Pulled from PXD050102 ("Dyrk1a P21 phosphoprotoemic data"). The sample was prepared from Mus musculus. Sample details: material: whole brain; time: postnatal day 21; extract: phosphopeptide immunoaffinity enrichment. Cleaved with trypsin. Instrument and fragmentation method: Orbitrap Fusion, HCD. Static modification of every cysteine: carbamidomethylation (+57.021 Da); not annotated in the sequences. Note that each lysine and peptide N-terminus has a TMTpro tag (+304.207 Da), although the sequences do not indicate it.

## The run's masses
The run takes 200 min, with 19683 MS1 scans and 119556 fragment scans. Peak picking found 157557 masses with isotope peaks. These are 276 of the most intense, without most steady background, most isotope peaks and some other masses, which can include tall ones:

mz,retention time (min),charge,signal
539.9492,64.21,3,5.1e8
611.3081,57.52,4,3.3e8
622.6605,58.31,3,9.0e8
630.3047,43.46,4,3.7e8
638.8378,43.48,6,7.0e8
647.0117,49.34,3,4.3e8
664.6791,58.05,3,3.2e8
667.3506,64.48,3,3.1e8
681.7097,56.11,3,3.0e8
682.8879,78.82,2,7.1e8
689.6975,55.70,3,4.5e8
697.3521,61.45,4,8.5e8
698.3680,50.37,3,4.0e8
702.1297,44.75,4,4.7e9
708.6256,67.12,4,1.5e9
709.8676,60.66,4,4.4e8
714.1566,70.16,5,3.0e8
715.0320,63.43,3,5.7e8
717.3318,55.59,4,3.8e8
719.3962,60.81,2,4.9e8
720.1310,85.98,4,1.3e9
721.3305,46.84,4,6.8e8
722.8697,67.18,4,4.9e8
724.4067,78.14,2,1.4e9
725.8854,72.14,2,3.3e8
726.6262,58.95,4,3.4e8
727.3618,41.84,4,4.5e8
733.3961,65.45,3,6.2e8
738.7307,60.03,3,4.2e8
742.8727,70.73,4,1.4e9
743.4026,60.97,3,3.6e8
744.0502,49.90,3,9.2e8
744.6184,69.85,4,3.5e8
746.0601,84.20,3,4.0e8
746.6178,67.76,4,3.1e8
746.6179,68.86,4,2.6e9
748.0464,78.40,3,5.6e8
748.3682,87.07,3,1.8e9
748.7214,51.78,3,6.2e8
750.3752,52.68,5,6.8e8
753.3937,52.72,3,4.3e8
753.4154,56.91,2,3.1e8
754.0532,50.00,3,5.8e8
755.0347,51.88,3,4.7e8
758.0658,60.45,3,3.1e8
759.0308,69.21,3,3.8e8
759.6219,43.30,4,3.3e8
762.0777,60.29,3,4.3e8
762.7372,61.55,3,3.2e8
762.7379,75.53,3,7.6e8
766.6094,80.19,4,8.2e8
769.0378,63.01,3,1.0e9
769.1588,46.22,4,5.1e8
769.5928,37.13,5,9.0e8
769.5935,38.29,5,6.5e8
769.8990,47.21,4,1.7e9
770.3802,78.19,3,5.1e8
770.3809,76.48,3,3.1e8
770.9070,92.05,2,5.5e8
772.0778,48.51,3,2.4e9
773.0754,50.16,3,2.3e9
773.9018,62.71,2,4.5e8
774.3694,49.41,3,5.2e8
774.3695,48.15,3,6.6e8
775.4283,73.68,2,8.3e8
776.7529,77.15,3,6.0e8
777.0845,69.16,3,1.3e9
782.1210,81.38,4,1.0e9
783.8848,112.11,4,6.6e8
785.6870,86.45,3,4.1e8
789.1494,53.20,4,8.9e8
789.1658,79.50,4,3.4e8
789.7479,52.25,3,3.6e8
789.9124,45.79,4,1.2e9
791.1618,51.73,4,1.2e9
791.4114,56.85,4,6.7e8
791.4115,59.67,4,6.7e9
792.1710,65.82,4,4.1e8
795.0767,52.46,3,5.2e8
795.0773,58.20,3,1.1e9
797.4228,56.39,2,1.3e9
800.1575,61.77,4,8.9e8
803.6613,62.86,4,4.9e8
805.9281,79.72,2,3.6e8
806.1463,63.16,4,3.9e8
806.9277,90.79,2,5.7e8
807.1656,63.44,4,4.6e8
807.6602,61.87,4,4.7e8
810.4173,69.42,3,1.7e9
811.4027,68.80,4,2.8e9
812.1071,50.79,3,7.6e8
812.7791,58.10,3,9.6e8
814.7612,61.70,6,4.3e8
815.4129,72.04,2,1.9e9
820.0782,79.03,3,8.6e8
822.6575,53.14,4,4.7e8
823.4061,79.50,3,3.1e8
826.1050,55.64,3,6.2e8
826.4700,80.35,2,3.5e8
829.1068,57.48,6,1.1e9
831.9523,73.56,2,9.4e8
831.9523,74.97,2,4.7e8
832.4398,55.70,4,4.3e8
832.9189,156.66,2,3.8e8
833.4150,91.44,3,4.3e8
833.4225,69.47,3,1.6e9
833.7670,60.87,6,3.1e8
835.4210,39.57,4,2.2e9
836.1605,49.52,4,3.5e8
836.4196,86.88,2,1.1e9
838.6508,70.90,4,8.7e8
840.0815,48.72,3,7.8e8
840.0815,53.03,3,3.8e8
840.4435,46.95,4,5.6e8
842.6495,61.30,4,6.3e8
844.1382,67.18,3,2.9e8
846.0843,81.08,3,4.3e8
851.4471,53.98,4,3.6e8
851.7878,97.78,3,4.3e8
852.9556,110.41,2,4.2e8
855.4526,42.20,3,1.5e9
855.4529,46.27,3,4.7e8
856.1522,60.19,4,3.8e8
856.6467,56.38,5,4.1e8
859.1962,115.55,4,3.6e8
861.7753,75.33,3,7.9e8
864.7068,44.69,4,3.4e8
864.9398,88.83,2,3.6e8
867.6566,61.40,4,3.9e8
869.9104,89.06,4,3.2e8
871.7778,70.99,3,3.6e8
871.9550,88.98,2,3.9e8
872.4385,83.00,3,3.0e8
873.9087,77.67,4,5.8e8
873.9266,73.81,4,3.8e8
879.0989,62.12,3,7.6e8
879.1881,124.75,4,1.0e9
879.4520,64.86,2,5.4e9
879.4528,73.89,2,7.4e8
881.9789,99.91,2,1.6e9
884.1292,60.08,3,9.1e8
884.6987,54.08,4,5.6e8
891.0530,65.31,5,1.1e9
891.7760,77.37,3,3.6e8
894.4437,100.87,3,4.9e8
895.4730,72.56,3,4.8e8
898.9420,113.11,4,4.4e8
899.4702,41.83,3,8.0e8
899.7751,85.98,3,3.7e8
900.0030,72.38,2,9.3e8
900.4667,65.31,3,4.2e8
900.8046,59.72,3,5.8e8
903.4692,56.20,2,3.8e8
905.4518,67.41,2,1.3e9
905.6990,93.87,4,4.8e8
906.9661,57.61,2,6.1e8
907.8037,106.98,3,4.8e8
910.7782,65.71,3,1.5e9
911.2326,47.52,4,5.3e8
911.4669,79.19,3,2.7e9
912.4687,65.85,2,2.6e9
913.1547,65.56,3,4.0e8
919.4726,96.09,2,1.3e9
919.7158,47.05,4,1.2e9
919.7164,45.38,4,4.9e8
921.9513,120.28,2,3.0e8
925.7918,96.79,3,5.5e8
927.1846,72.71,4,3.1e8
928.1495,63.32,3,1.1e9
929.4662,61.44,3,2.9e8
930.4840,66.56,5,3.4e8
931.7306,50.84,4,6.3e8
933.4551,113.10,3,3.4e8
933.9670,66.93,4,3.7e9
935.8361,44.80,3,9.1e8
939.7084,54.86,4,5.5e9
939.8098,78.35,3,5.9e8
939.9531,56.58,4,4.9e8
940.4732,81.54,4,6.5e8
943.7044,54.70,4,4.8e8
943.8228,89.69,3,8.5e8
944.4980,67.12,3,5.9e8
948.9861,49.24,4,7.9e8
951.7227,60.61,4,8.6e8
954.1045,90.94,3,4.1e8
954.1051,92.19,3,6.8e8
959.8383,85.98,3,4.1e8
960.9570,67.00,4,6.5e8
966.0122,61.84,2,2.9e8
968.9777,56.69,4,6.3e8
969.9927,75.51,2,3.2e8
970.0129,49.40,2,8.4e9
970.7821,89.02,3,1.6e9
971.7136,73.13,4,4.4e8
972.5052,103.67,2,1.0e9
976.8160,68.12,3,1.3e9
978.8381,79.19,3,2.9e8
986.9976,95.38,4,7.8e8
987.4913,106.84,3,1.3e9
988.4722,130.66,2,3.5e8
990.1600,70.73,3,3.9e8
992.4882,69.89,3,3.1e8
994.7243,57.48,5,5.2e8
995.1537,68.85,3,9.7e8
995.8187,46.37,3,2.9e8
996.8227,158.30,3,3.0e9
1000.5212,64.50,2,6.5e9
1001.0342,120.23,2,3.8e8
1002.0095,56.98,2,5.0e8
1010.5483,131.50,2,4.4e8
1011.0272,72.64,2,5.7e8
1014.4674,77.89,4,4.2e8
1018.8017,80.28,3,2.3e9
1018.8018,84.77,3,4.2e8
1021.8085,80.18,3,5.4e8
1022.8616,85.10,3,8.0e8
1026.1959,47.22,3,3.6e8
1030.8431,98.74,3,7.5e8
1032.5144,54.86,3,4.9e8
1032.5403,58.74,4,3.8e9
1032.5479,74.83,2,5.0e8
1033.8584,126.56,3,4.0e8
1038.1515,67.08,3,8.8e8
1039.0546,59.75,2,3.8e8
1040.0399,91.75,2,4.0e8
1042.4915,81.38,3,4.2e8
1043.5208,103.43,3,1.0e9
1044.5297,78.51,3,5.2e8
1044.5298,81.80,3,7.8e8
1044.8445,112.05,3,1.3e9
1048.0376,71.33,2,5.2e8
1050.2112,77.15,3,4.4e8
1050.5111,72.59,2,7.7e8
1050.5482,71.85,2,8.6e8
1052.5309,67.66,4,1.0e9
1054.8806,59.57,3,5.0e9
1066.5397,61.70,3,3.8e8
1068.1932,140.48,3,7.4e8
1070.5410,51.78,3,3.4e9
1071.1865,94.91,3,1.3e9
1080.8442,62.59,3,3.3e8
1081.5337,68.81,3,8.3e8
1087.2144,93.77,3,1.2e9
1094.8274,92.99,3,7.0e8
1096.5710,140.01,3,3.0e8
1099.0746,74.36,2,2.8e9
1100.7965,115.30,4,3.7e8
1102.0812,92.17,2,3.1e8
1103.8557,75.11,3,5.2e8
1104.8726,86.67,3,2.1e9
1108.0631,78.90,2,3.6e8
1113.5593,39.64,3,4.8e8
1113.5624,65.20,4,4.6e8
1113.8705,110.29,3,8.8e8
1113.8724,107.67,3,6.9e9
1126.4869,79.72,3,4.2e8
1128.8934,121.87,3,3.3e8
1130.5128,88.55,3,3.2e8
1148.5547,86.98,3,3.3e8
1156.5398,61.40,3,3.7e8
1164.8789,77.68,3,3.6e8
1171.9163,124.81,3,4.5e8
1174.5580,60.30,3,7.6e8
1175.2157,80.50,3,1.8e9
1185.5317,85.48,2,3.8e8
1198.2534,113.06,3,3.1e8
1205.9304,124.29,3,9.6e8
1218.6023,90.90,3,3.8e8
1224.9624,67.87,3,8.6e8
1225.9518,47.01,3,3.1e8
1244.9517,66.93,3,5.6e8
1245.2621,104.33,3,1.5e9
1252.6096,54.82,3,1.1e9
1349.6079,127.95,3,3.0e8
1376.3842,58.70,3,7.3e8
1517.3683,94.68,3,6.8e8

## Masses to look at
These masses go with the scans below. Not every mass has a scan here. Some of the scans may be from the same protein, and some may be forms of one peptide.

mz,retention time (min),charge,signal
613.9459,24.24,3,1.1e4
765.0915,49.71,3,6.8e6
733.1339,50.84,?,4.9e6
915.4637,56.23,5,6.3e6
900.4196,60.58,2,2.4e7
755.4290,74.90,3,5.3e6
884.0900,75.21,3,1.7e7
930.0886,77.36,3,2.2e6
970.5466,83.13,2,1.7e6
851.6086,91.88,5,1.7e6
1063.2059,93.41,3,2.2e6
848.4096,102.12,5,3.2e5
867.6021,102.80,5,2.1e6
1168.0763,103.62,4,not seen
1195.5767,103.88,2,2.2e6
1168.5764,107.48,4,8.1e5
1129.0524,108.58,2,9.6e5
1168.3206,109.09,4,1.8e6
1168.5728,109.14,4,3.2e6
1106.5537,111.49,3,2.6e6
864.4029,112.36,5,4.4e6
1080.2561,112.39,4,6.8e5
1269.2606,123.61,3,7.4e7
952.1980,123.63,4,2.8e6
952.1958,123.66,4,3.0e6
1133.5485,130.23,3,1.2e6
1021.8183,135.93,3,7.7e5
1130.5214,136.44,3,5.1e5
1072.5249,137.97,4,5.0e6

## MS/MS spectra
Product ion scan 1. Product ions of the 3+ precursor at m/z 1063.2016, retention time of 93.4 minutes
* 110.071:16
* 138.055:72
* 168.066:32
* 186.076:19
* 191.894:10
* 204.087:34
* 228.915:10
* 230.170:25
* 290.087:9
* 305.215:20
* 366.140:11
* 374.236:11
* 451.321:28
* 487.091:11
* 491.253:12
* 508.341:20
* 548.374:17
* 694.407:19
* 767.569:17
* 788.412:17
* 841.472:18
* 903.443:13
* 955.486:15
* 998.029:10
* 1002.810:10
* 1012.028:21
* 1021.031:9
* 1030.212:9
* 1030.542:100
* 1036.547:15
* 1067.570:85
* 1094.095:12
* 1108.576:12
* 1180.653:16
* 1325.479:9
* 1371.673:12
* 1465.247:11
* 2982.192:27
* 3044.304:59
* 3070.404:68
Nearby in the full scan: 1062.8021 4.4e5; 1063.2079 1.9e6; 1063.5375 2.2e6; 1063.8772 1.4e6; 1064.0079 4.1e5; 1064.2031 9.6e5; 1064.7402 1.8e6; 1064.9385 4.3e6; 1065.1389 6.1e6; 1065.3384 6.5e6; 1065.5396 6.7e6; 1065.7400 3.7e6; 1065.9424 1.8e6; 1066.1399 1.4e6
Fragment annotation: 451.321 y1, 508.341 y2, 694.407 y4, 841.472 y5, 1067.570 y7, 1180.653 y8, 1094.095 y15^2+, 788.412 b5-98, 903.443 b6-98, 955.486 b13-98^2+, 1012.028 b14-98^2+, 1030.542 parent-98^3+, 305.215 whole tag
Candidate: S(ph)AEVDDGASEKETLPEFGEGK (confidence 90%)

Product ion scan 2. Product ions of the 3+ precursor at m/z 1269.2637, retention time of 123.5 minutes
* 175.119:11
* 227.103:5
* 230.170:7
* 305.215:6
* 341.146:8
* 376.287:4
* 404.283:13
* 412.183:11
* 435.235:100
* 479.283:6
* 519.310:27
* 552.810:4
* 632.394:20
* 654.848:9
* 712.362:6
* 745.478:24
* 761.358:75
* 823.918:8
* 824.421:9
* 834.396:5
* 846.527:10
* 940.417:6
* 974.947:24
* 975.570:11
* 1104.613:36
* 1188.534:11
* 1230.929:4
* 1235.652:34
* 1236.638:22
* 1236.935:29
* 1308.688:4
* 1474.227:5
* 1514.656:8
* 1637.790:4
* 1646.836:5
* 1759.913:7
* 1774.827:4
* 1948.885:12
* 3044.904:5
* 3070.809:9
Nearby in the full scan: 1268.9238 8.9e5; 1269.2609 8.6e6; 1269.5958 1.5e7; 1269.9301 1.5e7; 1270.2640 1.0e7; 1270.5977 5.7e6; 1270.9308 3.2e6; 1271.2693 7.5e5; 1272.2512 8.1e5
Fragment annotation: 175.119 y1, 435.235 y3, 761.358 y6, 1308.688 y8, 654.848 y8^2+, 712.362 y9^2+, 834.396 y11^2+, 404.283 b1, 519.310 b2, 632.394 b3, 745.478 b4, 846.527 b5, 975.570 b6, 1104.613 b7, 1235.652 b8, 1646.836 b12, 1759.913 b13, 1948.885 y14-98, 974.947 y14-98^2+, 1474.227 b21-98^2+, 376.287 a1, 227.103 int. PE, 341.146 int. PEN, 412.183 int. PENA, 305.215 whole tag
Candidate: VDIITEEMPENALPS(ph)DEDDKDPNDPYR (confidence 99%)

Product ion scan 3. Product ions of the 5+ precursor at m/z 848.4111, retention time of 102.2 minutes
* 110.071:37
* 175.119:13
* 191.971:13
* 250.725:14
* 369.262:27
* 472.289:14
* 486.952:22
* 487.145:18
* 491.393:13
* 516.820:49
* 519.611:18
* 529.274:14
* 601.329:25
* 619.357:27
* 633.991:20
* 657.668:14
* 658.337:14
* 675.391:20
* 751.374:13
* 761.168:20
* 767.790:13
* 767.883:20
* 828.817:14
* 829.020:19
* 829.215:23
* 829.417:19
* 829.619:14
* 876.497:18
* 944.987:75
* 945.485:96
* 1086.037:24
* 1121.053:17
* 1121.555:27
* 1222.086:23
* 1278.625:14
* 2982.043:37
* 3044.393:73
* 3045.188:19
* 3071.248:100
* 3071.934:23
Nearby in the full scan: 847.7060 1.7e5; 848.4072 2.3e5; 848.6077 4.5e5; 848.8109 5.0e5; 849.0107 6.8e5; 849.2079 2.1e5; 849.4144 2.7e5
Fragment annotation: 175.119 y1, 472.289 y4, 619.357 y5, 876.497 y8, 944.987 y17^2+, 369.262 b1^2+, 633.991 b11^3+, 657.668 b12^3+, 1121.053 y21-98^2+, 1222.086 y23-98^2+, 1278.625 y24-98^2+, 516.820 b4-98^2+, 675.391 b7-98^2+, 828.817 parent-98^5+, 110.071 imm. H, 829.020 parent-98^5+ M+1, 829.215 parent-98^5+ M+2, 829.417 parent-98^5+ M+3, 945.485 y17^2+ M+1, 1121.555 y21-98^2+ M+1
Candidate: KPES(ph)PYGHLSDAPDS(ph)PRPVMTSEDSGLFSPIR (confidence 85%)

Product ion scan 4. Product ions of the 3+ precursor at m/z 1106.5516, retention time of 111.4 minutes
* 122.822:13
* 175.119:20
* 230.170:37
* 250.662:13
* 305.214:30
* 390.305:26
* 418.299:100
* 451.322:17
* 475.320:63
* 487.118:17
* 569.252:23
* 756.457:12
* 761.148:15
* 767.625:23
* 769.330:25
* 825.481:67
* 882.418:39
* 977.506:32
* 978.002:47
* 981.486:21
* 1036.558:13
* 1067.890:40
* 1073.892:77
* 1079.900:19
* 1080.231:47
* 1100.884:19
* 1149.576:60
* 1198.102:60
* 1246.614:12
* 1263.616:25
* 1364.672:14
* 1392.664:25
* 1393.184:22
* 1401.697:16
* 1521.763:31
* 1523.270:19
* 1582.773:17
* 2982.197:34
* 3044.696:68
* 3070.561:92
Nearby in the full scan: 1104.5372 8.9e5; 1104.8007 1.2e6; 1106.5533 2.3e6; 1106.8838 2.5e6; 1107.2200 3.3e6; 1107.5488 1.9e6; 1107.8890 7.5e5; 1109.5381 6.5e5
Fragment annotation: 175.119 y1, 569.252 y4, 769.330 y6, 882.418 y7, 981.486 y8, 1149.576 y10, 1263.616 y11, 1392.664 y12, 977.506 y14^2+, 1198.102 y19^2+, 418.299 b1, 475.320 b2, 756.457 b5, 1401.697 y24-98^2+, 825.481 b6-98, 1523.270 b24-98^2+, 390.305 a1, 1073.892 parent-98^3+, 1100.884 parent-17^3+, 305.214 whole tag, 978.002 y14^2+ M+1
Candidate: LGPPSS(ph)PSAADKEENPAVLAESCFR (confidence 98%)

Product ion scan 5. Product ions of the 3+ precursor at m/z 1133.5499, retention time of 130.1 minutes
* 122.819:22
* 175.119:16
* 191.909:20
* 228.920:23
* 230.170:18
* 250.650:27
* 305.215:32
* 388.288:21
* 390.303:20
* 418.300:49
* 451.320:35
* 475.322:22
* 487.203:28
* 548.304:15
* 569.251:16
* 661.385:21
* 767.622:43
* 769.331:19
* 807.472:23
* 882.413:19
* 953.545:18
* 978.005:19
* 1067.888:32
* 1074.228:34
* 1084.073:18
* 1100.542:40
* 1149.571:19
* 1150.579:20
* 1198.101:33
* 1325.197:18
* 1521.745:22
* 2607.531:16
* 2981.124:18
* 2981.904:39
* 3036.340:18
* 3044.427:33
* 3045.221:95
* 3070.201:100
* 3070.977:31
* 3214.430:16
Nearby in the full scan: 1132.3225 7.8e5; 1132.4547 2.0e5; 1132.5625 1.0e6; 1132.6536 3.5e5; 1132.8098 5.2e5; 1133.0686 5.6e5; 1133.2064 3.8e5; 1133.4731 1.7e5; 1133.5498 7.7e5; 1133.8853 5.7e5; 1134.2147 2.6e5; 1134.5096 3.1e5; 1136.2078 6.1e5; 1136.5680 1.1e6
Fragment annotation: 175.119 y1, 569.251 y4, 769.331 y6, 882.413 y7, 1149.571 y10, 1198.101 y19^2+, 418.300 b1, 475.322 b2, 390.303 a1, 1100.542 parent-98^3+, 305.215 whole tag, 1150.579 y10 M+1
Candidate: LGPPS(ph)S(ph)PSAADKEENPAVLAESCFR via the M+1 peak (confidence 80%); alternatively LGPPS(ph)S(ph)PSAADKEEN(deam)PAVLAESCFR (confidence 5%)
Either deamidation, or the instrument picked a heavier isotope.

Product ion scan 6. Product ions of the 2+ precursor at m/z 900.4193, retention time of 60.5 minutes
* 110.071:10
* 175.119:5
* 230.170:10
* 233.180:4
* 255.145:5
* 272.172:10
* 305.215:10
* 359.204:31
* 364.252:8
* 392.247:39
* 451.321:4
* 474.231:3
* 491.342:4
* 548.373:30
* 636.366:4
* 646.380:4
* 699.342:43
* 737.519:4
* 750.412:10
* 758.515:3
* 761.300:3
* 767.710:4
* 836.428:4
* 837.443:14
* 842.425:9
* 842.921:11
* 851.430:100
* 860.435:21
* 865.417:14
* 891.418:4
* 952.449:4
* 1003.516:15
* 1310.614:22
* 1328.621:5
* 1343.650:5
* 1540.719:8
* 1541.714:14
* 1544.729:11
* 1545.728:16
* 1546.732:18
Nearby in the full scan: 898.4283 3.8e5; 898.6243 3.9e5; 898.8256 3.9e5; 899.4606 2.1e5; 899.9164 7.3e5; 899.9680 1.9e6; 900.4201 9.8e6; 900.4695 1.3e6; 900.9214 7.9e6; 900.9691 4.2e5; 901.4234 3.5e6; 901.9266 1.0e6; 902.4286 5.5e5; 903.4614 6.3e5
Fragment annotation: 175.119 y1, 272.172 y2, 359.204 y3, 474.231 y4, 699.342 y6, 392.247 b1, 636.366 b3, 750.412 b4, 837.443 b5, 255.145 y2-17, 865.417 y8-98, 952.449 y9-98, 1310.614 y12-98, 1003.516 b7-98, 1343.650 b10-98, 364.252 a1, 851.430 parent-98^2+, 891.418 parent-18^2+, 305.215 whole tag
Candidate: SPFNSPS(ph)PQDSPR (confidence 99%)

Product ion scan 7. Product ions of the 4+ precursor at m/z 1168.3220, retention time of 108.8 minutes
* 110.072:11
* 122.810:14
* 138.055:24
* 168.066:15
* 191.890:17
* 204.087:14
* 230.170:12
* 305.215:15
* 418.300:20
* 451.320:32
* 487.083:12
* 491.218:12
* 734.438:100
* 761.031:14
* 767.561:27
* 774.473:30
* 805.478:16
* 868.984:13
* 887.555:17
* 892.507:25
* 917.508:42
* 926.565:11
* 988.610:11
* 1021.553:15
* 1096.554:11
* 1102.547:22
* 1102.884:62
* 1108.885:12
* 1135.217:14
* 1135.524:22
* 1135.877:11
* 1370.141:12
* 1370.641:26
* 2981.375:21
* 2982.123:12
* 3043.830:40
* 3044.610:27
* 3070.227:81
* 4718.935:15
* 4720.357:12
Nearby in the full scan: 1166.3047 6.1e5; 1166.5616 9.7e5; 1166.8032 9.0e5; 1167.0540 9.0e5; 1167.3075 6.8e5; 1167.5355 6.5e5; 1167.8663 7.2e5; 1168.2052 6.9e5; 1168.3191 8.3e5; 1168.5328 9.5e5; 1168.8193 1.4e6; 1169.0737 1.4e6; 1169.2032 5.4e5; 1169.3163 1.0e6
Fragment annotation: 451.320 y1, 734.438 y4, 805.478 y5, 892.507 y6, 1021.553 y7, 868.984 y14^2+, 917.508 y15^2+, 418.300 b1, 774.473 b5, 887.555 b6, 988.610 b7, 110.072 imm. H, 305.215 whole tag
Candidate: IGALDLTNSSSSSS(ph)PTTTTHSPAAS(ph)PPPHTAVLESAPADK via the M+1 peak (confidence 10%); alternatively IGALDLTNSSSSSS(ph)PTTTTHS(ph)PAASPPPHTAVLESAPADK via the M+1 peak (confidence 10%); alternatively IGALDLTNSSSSSSPTTTTHS(ph)PAAS(ph)PPPHTAVLESAPADK via the M+1 peak (confidence 10%)
Positional isomers that this scan does not fully resolve.

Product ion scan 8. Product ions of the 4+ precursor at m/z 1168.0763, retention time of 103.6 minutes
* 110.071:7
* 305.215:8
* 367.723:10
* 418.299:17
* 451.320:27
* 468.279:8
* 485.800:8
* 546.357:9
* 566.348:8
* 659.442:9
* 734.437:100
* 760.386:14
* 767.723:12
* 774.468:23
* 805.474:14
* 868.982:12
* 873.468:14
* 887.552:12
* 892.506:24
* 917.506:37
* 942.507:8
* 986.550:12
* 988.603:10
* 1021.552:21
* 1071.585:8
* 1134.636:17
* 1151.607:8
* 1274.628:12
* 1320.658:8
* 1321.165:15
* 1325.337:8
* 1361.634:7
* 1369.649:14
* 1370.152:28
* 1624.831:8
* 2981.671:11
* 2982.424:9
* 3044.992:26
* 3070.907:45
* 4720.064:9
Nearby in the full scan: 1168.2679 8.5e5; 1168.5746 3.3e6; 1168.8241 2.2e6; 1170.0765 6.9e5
Fragment annotation: 451.320 y1, 566.348 y2, 734.437 y4, 367.723 y4^2+, 805.474 y5, 892.506 y6, 1021.552 y7, 1134.636 y8, 868.982 y14^2+, 917.506 y15^2+, 418.299 b1, 546.357 b3, 659.442 b4, 774.468 b5, 887.552 b6, 988.603 b7, 1624.831 b14, 1071.585 y19-98^2+, 1369.649 b25-98^2+, 110.071 imm. H, 305.215 whole tag, 1370.152 b25-98^2+ M+1
Candidate: IGALDLTNSSSSSSPTTTTHS(ph)PAAS(ph)PPPHTAVLESAPADK (confidence 50%); alternatively IGALDLTNSSSSSSPT(ph)TTTHSPAAS(ph)PPPHTAVLESAPADK (confidence 5%); alternatively IGALDLTNSSSSSSPTTTT(ph)HSPAAS(ph)PPPHTAVLESAPADK (confidence 5%)
Positional isomers that this scan does not fully resolve.

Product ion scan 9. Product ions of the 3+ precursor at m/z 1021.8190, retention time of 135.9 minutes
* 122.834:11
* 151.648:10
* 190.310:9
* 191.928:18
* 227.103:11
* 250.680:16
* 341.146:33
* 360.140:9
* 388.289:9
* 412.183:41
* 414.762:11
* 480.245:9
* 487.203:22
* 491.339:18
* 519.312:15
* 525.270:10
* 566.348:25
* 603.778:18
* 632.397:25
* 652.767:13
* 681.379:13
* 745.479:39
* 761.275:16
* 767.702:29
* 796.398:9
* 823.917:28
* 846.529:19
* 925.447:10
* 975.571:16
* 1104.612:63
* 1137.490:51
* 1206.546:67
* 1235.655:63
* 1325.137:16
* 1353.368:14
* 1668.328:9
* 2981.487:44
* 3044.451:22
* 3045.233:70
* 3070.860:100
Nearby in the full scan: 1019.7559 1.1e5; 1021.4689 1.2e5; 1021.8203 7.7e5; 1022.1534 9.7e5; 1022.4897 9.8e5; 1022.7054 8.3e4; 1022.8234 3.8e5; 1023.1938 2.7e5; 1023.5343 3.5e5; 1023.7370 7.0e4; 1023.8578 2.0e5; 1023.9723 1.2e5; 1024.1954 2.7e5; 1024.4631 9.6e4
Relative to scan 2, this peptide measures about 742.33 Da lighter. The peaks in common include that scan's b2, b3, b4, b5, b6, b7 and b8. Moved by the same mass: scan 2's y8 to 566.348 (y2 here).
Fragment annotation: 566.348 y2, 681.379 y3, 796.398 y4, 925.447 y5, 652.767 y8^2+, 519.312 b2, 632.397 b3, 745.479 b4, 846.529 b5, 975.571 b6, 1104.612 b7, 1235.655 b8, 1206.546 y8-98, 603.778 y8-98^2+, 341.146 int. PEN, 360.140 int. TEE, 412.183 int. PENA, 525.270 int. PENAL
Candidate: VDIITEEMPENALPS(ph)DEDDKD (confidence 99%)

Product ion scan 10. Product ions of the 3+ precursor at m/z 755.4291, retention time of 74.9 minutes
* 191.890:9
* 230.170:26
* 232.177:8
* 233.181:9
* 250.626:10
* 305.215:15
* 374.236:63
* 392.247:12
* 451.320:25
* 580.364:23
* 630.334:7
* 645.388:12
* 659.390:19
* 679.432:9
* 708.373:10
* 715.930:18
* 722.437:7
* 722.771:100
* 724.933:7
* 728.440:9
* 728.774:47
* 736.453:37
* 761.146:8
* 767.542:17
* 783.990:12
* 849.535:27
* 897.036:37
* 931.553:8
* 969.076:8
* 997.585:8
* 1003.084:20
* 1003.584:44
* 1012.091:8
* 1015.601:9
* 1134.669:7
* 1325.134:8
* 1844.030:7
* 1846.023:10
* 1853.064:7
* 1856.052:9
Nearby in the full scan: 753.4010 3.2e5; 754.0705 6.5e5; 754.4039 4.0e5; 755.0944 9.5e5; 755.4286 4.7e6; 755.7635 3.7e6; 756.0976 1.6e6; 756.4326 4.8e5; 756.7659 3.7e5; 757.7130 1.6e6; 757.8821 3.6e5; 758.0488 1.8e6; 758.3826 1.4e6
Fragment annotation: 451.320 y1, 580.364 y2, 679.432 y3, 736.453 y4, 849.535 y5, 1134.669 y8, 783.990 y9^2+, 897.036 y11^2+, 630.334 b5^2+, 708.373 b7^2+, 659.390 b7-98^2+, 715.930 b8-98^2+, 722.771 parent-98^3+, 305.215 whole tag
Candidate: S(ph)PEKEGVLGVEK (confidence 99%)

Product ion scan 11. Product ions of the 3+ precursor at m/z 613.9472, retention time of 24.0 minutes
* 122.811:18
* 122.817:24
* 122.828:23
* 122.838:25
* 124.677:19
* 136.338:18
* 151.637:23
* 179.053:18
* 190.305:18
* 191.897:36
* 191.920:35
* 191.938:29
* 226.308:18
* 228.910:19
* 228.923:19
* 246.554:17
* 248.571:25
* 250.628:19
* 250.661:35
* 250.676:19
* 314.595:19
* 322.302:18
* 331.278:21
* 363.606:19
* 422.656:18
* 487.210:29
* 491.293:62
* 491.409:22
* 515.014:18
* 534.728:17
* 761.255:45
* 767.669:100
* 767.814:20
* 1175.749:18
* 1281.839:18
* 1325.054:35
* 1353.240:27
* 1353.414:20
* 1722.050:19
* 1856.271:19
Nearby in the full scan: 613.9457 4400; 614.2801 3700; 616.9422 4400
Fragment annotation: none
Candidate: not identified

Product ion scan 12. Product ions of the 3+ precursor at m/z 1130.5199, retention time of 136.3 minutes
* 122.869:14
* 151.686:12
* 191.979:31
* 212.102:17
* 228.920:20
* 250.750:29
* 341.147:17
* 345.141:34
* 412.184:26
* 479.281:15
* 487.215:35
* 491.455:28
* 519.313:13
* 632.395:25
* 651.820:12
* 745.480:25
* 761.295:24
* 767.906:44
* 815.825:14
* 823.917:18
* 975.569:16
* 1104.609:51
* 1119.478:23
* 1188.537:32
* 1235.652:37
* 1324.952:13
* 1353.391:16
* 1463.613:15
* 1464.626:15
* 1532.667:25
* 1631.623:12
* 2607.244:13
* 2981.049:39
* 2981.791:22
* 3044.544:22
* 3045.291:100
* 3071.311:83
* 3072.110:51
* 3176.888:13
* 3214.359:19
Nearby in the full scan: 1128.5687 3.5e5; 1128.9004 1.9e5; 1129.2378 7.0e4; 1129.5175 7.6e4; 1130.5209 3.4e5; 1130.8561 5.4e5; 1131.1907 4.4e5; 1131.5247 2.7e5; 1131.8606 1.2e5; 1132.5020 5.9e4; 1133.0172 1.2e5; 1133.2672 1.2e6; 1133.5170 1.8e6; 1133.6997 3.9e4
Relative to scan 9, the neutral mass is about 326.10 Da heavier. Recurring here: that scan's b2, b3, b4, b6, b7 and b8. Moved by the same mass, divided by the ion's charge: that scan's y8^2+ to 815.825 (y11^2+ here).
Fragment annotation: 345.141 y3, 815.825 y11^2+, 519.313 b2, 632.395 b3, 745.480 b4, 975.569 b6, 1104.609 b7, 1235.652 b8, 1532.667 y11-98, 341.147 int. PEN, 412.184 int. PENA
Candidate: VDIITEEMPENALPS(ph)DEDDKDPND (confidence 90%)

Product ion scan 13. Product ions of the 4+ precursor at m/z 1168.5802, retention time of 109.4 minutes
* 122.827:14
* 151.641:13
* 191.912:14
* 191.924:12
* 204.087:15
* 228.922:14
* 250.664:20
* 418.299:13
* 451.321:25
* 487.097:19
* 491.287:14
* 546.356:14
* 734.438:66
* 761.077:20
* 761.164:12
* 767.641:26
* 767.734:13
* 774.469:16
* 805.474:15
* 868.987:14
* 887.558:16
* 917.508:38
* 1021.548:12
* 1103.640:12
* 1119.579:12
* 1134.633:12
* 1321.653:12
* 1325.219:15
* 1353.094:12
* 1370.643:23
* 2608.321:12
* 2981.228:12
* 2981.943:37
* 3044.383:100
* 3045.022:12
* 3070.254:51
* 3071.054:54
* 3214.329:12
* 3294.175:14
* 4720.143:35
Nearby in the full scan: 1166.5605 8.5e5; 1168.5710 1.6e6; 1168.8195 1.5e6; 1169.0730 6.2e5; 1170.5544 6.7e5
Fragment annotation: none
Candidate: no peptide assigned

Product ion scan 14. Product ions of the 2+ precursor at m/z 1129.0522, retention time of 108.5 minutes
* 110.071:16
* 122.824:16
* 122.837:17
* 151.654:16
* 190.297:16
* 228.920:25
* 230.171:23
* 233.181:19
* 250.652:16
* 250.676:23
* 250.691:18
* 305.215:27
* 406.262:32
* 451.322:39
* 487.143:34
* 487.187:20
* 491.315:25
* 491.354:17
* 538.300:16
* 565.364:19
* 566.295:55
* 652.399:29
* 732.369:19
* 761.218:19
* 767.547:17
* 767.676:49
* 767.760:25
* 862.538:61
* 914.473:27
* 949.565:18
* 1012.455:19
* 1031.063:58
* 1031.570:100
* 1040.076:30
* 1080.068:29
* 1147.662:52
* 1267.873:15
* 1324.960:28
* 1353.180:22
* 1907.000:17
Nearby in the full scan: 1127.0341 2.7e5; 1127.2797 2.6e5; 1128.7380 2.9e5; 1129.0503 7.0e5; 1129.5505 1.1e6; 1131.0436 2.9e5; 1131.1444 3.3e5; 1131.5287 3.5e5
Fragment annotation: 451.322 y1, 565.364 y2, 652.399 y3, 862.538 y5, 949.565 y6, 1147.662 y8, 406.262 b1, 566.295 b2, 732.369 b4-98, 1012.455 b6-98, 538.300 a2, 1080.068 parent-98^2+, 305.215 whole tag
Candidate: TCPS(ph)LS(ph)PTSPLSNK (confidence 99%)

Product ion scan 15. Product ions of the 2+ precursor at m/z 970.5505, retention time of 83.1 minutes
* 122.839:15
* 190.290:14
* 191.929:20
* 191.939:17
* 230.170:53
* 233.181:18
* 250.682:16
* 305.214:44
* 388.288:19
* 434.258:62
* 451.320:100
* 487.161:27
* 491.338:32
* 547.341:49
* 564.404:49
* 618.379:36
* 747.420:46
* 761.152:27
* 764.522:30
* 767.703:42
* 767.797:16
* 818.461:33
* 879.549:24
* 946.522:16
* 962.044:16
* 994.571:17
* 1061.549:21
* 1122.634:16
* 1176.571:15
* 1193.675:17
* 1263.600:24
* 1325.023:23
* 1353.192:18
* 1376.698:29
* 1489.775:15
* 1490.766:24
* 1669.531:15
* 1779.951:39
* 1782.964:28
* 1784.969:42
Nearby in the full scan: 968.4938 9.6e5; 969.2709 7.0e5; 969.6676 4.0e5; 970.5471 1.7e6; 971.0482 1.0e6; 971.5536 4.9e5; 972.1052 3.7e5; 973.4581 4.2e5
Fragment annotation: 451.320 y1, 564.404 y2, 764.522 y4, 879.549 y5, 994.571 y6, 1122.634 y7, 1193.675 y8, 434.258 b1, 547.341 b2, 618.379 b3, 747.420 b4, 818.461 b5, 946.522 b6, 1061.549 b7, 1176.571 b8, 1263.600 b9, 1376.698 b10, 1489.775 b11, 962.044 parent-17^2+, 305.214 whole tag
Candidate: ELAEAQDDSILK (confidence 99%)

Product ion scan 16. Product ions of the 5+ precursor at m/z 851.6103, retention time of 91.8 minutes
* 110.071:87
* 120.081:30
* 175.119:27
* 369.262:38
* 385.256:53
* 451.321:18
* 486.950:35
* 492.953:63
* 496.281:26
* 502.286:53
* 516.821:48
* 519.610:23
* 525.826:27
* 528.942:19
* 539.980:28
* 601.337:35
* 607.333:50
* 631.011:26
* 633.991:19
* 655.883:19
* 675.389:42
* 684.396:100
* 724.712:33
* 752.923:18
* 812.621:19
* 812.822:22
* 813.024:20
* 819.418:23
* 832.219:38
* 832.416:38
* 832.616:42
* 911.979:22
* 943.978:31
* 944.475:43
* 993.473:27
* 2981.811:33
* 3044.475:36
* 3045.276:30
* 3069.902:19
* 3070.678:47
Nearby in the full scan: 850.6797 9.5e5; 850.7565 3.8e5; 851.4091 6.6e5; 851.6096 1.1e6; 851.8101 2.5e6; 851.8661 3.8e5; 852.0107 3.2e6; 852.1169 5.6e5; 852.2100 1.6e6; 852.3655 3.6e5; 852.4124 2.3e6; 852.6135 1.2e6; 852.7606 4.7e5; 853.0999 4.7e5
Fragment annotation: 175.119 y1, 385.256 y3, 369.262 b1^2+, 525.826 b4^2+, 655.883 b6^2+, 684.396 b7^2+, 752.923 b8^2+, 502.286 b8^3+, 539.980 b9^3+, 607.333 b11^3+, 631.011 b12^3+, 943.978 y17-98^2+, 516.821 b4-18^2+, 675.389 b7-18^2+, 110.071 imm. H, 120.081 imm. F, 944.475 y17-98^2+ M+1
Candidate: KPESPYGHLSDAPDS(ph)PRPVM(ox)TSEDSGLFS(ph)PIR (confidence 55%); alternatively KPESPYGHLSDAPDSPRPVM(ox)TSEDS(ph)GLFS(ph)PIR (confidence 10%); alternatively KPESPYGHLS(ph)DAPDSPRPVM(ox)TSEDSGLFS(ph)PIR (confidence 10%)
Positional isomers that this scan does not fully resolve.

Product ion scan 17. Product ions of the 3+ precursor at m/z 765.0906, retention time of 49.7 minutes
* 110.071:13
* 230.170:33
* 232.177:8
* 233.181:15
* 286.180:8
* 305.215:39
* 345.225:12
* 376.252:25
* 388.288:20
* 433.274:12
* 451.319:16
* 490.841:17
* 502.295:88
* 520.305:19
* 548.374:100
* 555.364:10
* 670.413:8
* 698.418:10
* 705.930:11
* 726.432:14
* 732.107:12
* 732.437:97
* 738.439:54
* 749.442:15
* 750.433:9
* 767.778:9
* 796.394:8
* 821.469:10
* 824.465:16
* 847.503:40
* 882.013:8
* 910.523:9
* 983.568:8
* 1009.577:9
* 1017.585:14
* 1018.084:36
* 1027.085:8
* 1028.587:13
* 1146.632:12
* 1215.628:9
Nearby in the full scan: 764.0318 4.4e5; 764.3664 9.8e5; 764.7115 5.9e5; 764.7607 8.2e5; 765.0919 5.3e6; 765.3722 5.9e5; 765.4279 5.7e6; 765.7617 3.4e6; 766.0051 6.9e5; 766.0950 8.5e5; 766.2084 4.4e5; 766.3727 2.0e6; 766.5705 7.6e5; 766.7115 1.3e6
Fragment annotation: 451.319 y1, 548.374 y2, 490.841 y3^2+, 555.364 y4^2+, 670.413 y6^2+, 705.930 y7^2+, 749.442 y8^2+, 847.503 y10^2+, 376.252 b1, 433.274 b2, 796.394 b5, 882.013 y11-98^2+, 910.523 y12-98^2+, 502.295 b3-98, 698.418 b5-98, 1215.628 b10-98, 824.465 b11-98^2+, 732.437 parent-98^3+, 305.215 whole tag
Candidate: AGS(ph)PVSATEEKPK (confidence 99%)

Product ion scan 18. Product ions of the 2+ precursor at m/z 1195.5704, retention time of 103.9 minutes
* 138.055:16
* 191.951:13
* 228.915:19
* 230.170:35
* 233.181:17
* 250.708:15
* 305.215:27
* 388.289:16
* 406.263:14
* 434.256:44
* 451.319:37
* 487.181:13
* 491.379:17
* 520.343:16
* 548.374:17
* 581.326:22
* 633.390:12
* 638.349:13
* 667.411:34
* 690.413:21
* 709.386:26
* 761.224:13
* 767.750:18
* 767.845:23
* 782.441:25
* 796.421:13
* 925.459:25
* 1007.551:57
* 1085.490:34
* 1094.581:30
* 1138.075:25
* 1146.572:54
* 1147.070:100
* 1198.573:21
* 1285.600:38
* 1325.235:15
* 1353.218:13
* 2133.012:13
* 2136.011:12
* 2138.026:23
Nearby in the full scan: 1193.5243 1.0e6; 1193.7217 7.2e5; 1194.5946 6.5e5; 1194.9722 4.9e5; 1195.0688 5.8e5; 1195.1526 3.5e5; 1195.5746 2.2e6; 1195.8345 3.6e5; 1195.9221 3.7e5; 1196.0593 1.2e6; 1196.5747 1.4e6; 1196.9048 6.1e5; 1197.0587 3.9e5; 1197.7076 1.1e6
Fragment annotation: 451.319 y1, 434.256 b1, 581.326 b2, 638.349 b3, 709.386 b4, 796.421 b5, 925.459 b6, 1085.490 b7, 1198.573 b8, 1285.600 b9, 520.343 y2-98, 667.411 y3-98, 782.441 y4-98, 1007.551 y6-98, 1094.581 y7-98, 406.263 a1, 1146.572 parent-98^2+, 305.215 whole tag, 1147.070 parent-98^2+ M+1
Candidate: EFGASECISPQDFS(ph)K (confidence 99%)

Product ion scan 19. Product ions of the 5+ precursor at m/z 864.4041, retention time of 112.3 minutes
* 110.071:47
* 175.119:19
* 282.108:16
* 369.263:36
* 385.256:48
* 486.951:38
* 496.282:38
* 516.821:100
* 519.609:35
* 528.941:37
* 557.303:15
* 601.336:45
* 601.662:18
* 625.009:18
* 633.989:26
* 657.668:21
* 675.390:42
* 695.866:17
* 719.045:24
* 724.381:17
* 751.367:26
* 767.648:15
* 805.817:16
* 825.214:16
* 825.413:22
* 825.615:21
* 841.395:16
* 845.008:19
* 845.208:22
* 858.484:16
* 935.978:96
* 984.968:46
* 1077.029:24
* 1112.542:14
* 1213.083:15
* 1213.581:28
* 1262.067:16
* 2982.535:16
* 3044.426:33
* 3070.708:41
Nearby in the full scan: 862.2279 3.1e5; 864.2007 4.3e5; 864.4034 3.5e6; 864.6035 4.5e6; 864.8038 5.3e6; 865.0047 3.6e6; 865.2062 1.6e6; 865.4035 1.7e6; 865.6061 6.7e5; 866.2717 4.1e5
Relative to scan 3, the neutral mass is about 79.96 Da heavier. Recurring here: scan 3's b1^2+, b11^3+, b12^3+ and y1. Shifted by that mass, divided by the ion's charge: scan 3's y17^2+ to 984.968.
Fragment annotation: 175.119 y1, 385.256 y3, 984.968 y17^2+, 369.263 b1^2+, 695.866 b6^2+, 724.381 b7^2+, 528.941 b8^3+, 633.989 b11^3+, 657.668 b12^3+, 858.484 y8-98, 935.978 y17-98^2+, 1262.067 y23-98^2+, 516.821 b4-98^2+, 675.390 b7-98^2+, 110.071 imm. H
Candidate: KPES(ph)PYGHLSDAPDS(ph)PRPVMTSEDSGLFS(ph)PIR (confidence 85%)

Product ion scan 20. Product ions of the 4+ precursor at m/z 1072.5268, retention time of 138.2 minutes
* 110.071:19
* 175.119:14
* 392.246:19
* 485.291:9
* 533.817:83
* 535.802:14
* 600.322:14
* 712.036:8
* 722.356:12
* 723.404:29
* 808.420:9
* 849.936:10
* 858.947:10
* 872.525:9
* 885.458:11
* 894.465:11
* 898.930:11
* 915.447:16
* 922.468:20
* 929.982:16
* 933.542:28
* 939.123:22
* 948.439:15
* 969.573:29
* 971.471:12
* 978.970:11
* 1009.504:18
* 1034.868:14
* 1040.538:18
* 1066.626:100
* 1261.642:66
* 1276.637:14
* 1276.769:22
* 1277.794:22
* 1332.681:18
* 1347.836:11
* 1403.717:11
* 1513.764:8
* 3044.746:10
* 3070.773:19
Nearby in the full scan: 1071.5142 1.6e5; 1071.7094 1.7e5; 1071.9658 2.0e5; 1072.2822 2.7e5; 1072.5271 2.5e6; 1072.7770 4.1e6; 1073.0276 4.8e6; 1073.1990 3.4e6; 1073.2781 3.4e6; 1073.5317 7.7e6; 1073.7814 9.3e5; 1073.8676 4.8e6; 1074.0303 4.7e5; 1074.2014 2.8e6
Fragment annotation: 175.119 y1, 872.525 y8, 969.573 y9, 485.291 y9^2+, 1066.626 y10, 533.817 y10^2+, 1276.769 y12, 392.246 b1, 723.404 b4, 933.542 b6, 535.802 b7^2+, 600.322 b8^2+, 722.356 b10^2+, 712.036 b13^3+, 110.071 imm. H
Candidate: SPSFPIHEEDEEKLS(ph)EDS(ph)DAPLPPSGVELVLR (confidence 90%)

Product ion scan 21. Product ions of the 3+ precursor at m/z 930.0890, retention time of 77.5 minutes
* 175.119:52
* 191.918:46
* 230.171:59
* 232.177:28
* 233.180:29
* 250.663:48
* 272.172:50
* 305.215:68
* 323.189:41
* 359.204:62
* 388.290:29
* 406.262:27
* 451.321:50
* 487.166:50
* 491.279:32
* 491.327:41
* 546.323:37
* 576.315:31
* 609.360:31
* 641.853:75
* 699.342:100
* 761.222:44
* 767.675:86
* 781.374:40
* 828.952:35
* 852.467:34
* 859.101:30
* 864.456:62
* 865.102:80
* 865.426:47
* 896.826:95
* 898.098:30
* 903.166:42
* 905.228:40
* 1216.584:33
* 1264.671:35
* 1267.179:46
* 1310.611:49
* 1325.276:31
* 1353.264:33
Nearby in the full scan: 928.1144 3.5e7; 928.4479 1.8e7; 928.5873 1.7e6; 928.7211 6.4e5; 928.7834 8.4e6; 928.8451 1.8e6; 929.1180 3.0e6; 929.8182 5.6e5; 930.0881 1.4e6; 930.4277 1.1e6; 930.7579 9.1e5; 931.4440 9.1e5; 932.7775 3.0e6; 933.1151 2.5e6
Against scan 6, the neutral mass is about 988.42 Da heavier. Shared peaks include that scan's y1, y2, y3 and y6.
Fragment annotation: 175.119 y1, 272.172 y2, 359.204 y3, 699.342 y6, 406.262 b1, 781.374 b4, 1310.611 y12-98, 641.853 b6-98^2+, 864.456 b10-98^2+, 305.215 whole tag
Candidate: TEMDKS(ph)PFNSPS(ph)PQDSPR (confidence 85%)

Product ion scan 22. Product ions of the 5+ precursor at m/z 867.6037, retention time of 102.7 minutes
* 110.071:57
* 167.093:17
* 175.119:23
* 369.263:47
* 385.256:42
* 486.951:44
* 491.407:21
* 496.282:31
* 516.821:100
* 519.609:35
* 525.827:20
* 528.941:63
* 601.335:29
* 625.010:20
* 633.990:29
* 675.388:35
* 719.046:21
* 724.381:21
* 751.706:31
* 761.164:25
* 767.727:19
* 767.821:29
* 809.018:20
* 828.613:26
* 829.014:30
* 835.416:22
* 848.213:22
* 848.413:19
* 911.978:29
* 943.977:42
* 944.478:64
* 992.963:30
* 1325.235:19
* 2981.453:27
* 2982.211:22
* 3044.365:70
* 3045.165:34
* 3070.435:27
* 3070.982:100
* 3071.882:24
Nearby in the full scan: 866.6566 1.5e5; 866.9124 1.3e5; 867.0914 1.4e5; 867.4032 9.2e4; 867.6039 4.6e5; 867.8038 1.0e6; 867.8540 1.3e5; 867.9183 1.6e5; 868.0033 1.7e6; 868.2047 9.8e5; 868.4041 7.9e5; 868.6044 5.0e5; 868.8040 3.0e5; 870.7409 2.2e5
Relative to scan 19, the neutral mass is about 16.00 Da heavier. The peaks in common include scan 19's b1^2+, b7^2+, b8^3+, b11^3+, y1 and y3. Shifted by that mass, divided by the ion's charge: that scan's y17^2+ to 992.963.
Fragment annotation: 175.119 y1, 385.256 y3, 992.963 y17^2+, 369.263 b1^2+, 724.381 b7^2+, 528.941 b8^3+, 633.990 b11^3+, 943.977 y17-98^2+, 516.821 b4-98^2+, 675.388 b7-98^2+, 110.071 imm. H, 944.478 y17-98^2+ M+1
Candidate: KPES(ph)PYGHLSDAPDS(ph)PRPVM(ox)TSEDSGLFS(ph)PIR (confidence 60%); alternatively KPES(ph)PYGHLSDAPDS(ph)PRPVM(ox)TSEDS(ph)GLFSPIR (confidence 15%); alternatively KPES(ph)PYGHLSDAPDS(ph)PRPVM(ox)TS(ph)EDSGLFSPIR (confidence 5%)
Positional isomers that this scan does not fully resolve.

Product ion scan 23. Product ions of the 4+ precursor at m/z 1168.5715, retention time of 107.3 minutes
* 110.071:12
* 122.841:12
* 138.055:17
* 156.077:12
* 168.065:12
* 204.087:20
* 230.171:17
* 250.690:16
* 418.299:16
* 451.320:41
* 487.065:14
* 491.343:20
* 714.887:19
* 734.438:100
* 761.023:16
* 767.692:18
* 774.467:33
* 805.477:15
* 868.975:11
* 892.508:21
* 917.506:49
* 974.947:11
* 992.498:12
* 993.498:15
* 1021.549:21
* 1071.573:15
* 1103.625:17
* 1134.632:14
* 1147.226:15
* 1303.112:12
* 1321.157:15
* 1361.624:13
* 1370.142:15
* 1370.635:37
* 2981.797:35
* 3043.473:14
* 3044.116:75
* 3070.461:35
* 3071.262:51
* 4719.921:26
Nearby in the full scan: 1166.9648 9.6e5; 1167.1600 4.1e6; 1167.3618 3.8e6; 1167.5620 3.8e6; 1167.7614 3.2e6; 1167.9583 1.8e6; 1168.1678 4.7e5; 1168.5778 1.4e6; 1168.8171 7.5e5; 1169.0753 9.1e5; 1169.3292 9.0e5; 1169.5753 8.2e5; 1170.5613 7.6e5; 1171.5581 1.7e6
Fragment annotation: 451.320 y1, 734.438 y4, 805.477 y5, 892.508 y6, 1021.549 y7, 1134.632 y8, 868.975 y14^2+, 917.506 y15^2+, 418.299 b1, 774.467 b5, 1103.625 b8, 992.498 y16-17^2+, 1071.573 y19-98^2+, 1370.142 b25-98^2+, 110.071 imm. H, 1370.635 b25-98^2+ M+1
Candidate: IGALDLTN(deam)S(ph)SSSSSPTTTTHSPAAS(ph)PPPHTAVLESAPADK via the M+1 peak (confidence 40%); alternatively IGALDLTNSSSSSS(ph)PTTTTHSPAAS(ph)PPPHTAVLESAPADK via the M+2 peak (confidence 10%); alternatively IGALDLTNSSSSSSPTTTTHS(ph)PAAS(ph)PPPHTAVLESAPADK via the M+2 peak (confidence 5%)

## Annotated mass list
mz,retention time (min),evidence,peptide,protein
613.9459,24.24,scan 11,unassigned,-
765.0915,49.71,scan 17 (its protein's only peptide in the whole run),AGS(ph)PVSATEEKPK,Zfpm1 (rests on one peptide)
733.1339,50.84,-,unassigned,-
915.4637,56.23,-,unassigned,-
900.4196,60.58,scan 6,SPFNSPS(ph)PQDSPR,Nfic
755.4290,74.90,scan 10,S(ph)PEKEGVLGVEK,Ap3d1
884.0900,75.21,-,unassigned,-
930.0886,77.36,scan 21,TEMDKS(ph)PFNSPS(ph)PQDSPR,Nfic
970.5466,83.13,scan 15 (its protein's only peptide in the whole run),ELAEAQDDSILK,Atp5me (rests on one peptide)
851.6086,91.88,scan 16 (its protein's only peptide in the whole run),KPESPYGHLSDAPDS(ph)PRPVM(ox)TSEDSGLFS(ph)PIR (uncertain),"Akap11, if the peptide is right (rests on one peptide)"
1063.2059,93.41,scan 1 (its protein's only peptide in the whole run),S(ph)AEVDDGASEKETLPEFGEGK,Heatr5a (rests on one peptide)
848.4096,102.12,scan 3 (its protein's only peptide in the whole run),KPES(ph)PYGHLSDAPDS(ph)PRPVMTSEDSGLFSPIR,Akap11 (rests on one peptide)
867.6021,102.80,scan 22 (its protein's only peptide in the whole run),KPES(ph)PYGHLSDAPDS(ph)PRPVM(ox)TSEDSGLFS(ph)PIR (uncertain),"Akap11, if the peptide is right (rests on one peptide)"
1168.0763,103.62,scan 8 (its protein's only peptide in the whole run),IGALDLTNSSSSSSPTTTTHS(ph)PAAS(ph)PPPHTAVLESAPADK (only a guess),"Rasgrf2, if the peptide is right (rests on one peptide)"
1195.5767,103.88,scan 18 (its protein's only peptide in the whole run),EFGASECISPQDFS(ph)K,Adh5 (rests on one peptide)
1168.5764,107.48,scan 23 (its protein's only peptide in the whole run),IGALDLTN(deam)S(ph)SSSSSPTTTTHSPAAS(ph)PPPHTAVLESAPADK via the M+1 peak (only a guess),"Rasgrf2, if the peptide is right (rests on one peptide)"
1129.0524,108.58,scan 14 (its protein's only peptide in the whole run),TCPS(ph)LS(ph)PTSPLSNK,Pias1 (rests on one peptide)
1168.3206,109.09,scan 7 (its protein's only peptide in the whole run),IGALDLTNSSSSSS(ph)PTTTTHSPAAS(ph)PPPHTAVLESAPADK via the M+1 peak (only a guess),"Rasgrf2, if the peptide is right (rests on one peptide)"
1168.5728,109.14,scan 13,unassigned,-
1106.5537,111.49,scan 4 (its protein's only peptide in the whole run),LGPPSS(ph)PSAADKEENPAVLAESCFR,Efr3a (rests on one peptide)
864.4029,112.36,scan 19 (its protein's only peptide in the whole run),KPES(ph)PYGHLSDAPDS(ph)PRPVMTSEDSGLFS(ph)PIR,Akap11 (rests on one peptide)
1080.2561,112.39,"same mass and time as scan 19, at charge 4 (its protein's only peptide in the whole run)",KPES(ph)PYGHLSDAPDS(ph)PRPVMTSEDSGLFS(ph)PIR,Akap11 (rests on one peptide)
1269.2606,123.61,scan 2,VDIITEEMPENALPS(ph)DEDDKDPNDPYR,Ap3d1
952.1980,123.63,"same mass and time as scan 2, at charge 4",VDIITEEMPENALPS(ph)DEDDKDPNDPYR,Ap3d1
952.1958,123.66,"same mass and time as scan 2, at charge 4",VDIITEEMPENALPS(ph)DEDDKDPNDPYR,Ap3d1
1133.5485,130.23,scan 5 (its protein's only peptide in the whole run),LGPPS(ph)S(ph)PSAADKEENPAVLAESCFR via the M+1 peak (uncertain),Efr3a (rests on one peptide)
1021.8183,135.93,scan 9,VDIITEEMPENALPS(ph)DEDDKD,Ap3d1
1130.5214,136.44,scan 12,VDIITEEMPENALPS(ph)DEDDKDPND,Ap3d1
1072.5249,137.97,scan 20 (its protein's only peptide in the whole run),SPSFPIHEEDEEKLS(ph)EDS(ph)DAPLPPSGVELVLR,Mgrn1 (rests on one peptide)

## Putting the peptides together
- Scans 2, 9, 10 and 12: 4 peptides of AP-3 complex subunit delta-1 (Ap3d1, O54774). These scans cover residues 770-796 and 825-836 of its 1199 residues.
- Scans 6 and 21: 2 peptides of Nuclear factor 1 (Nfic, A0A1Y7VK55). These scans cover residues 350-367 of its 461 residues.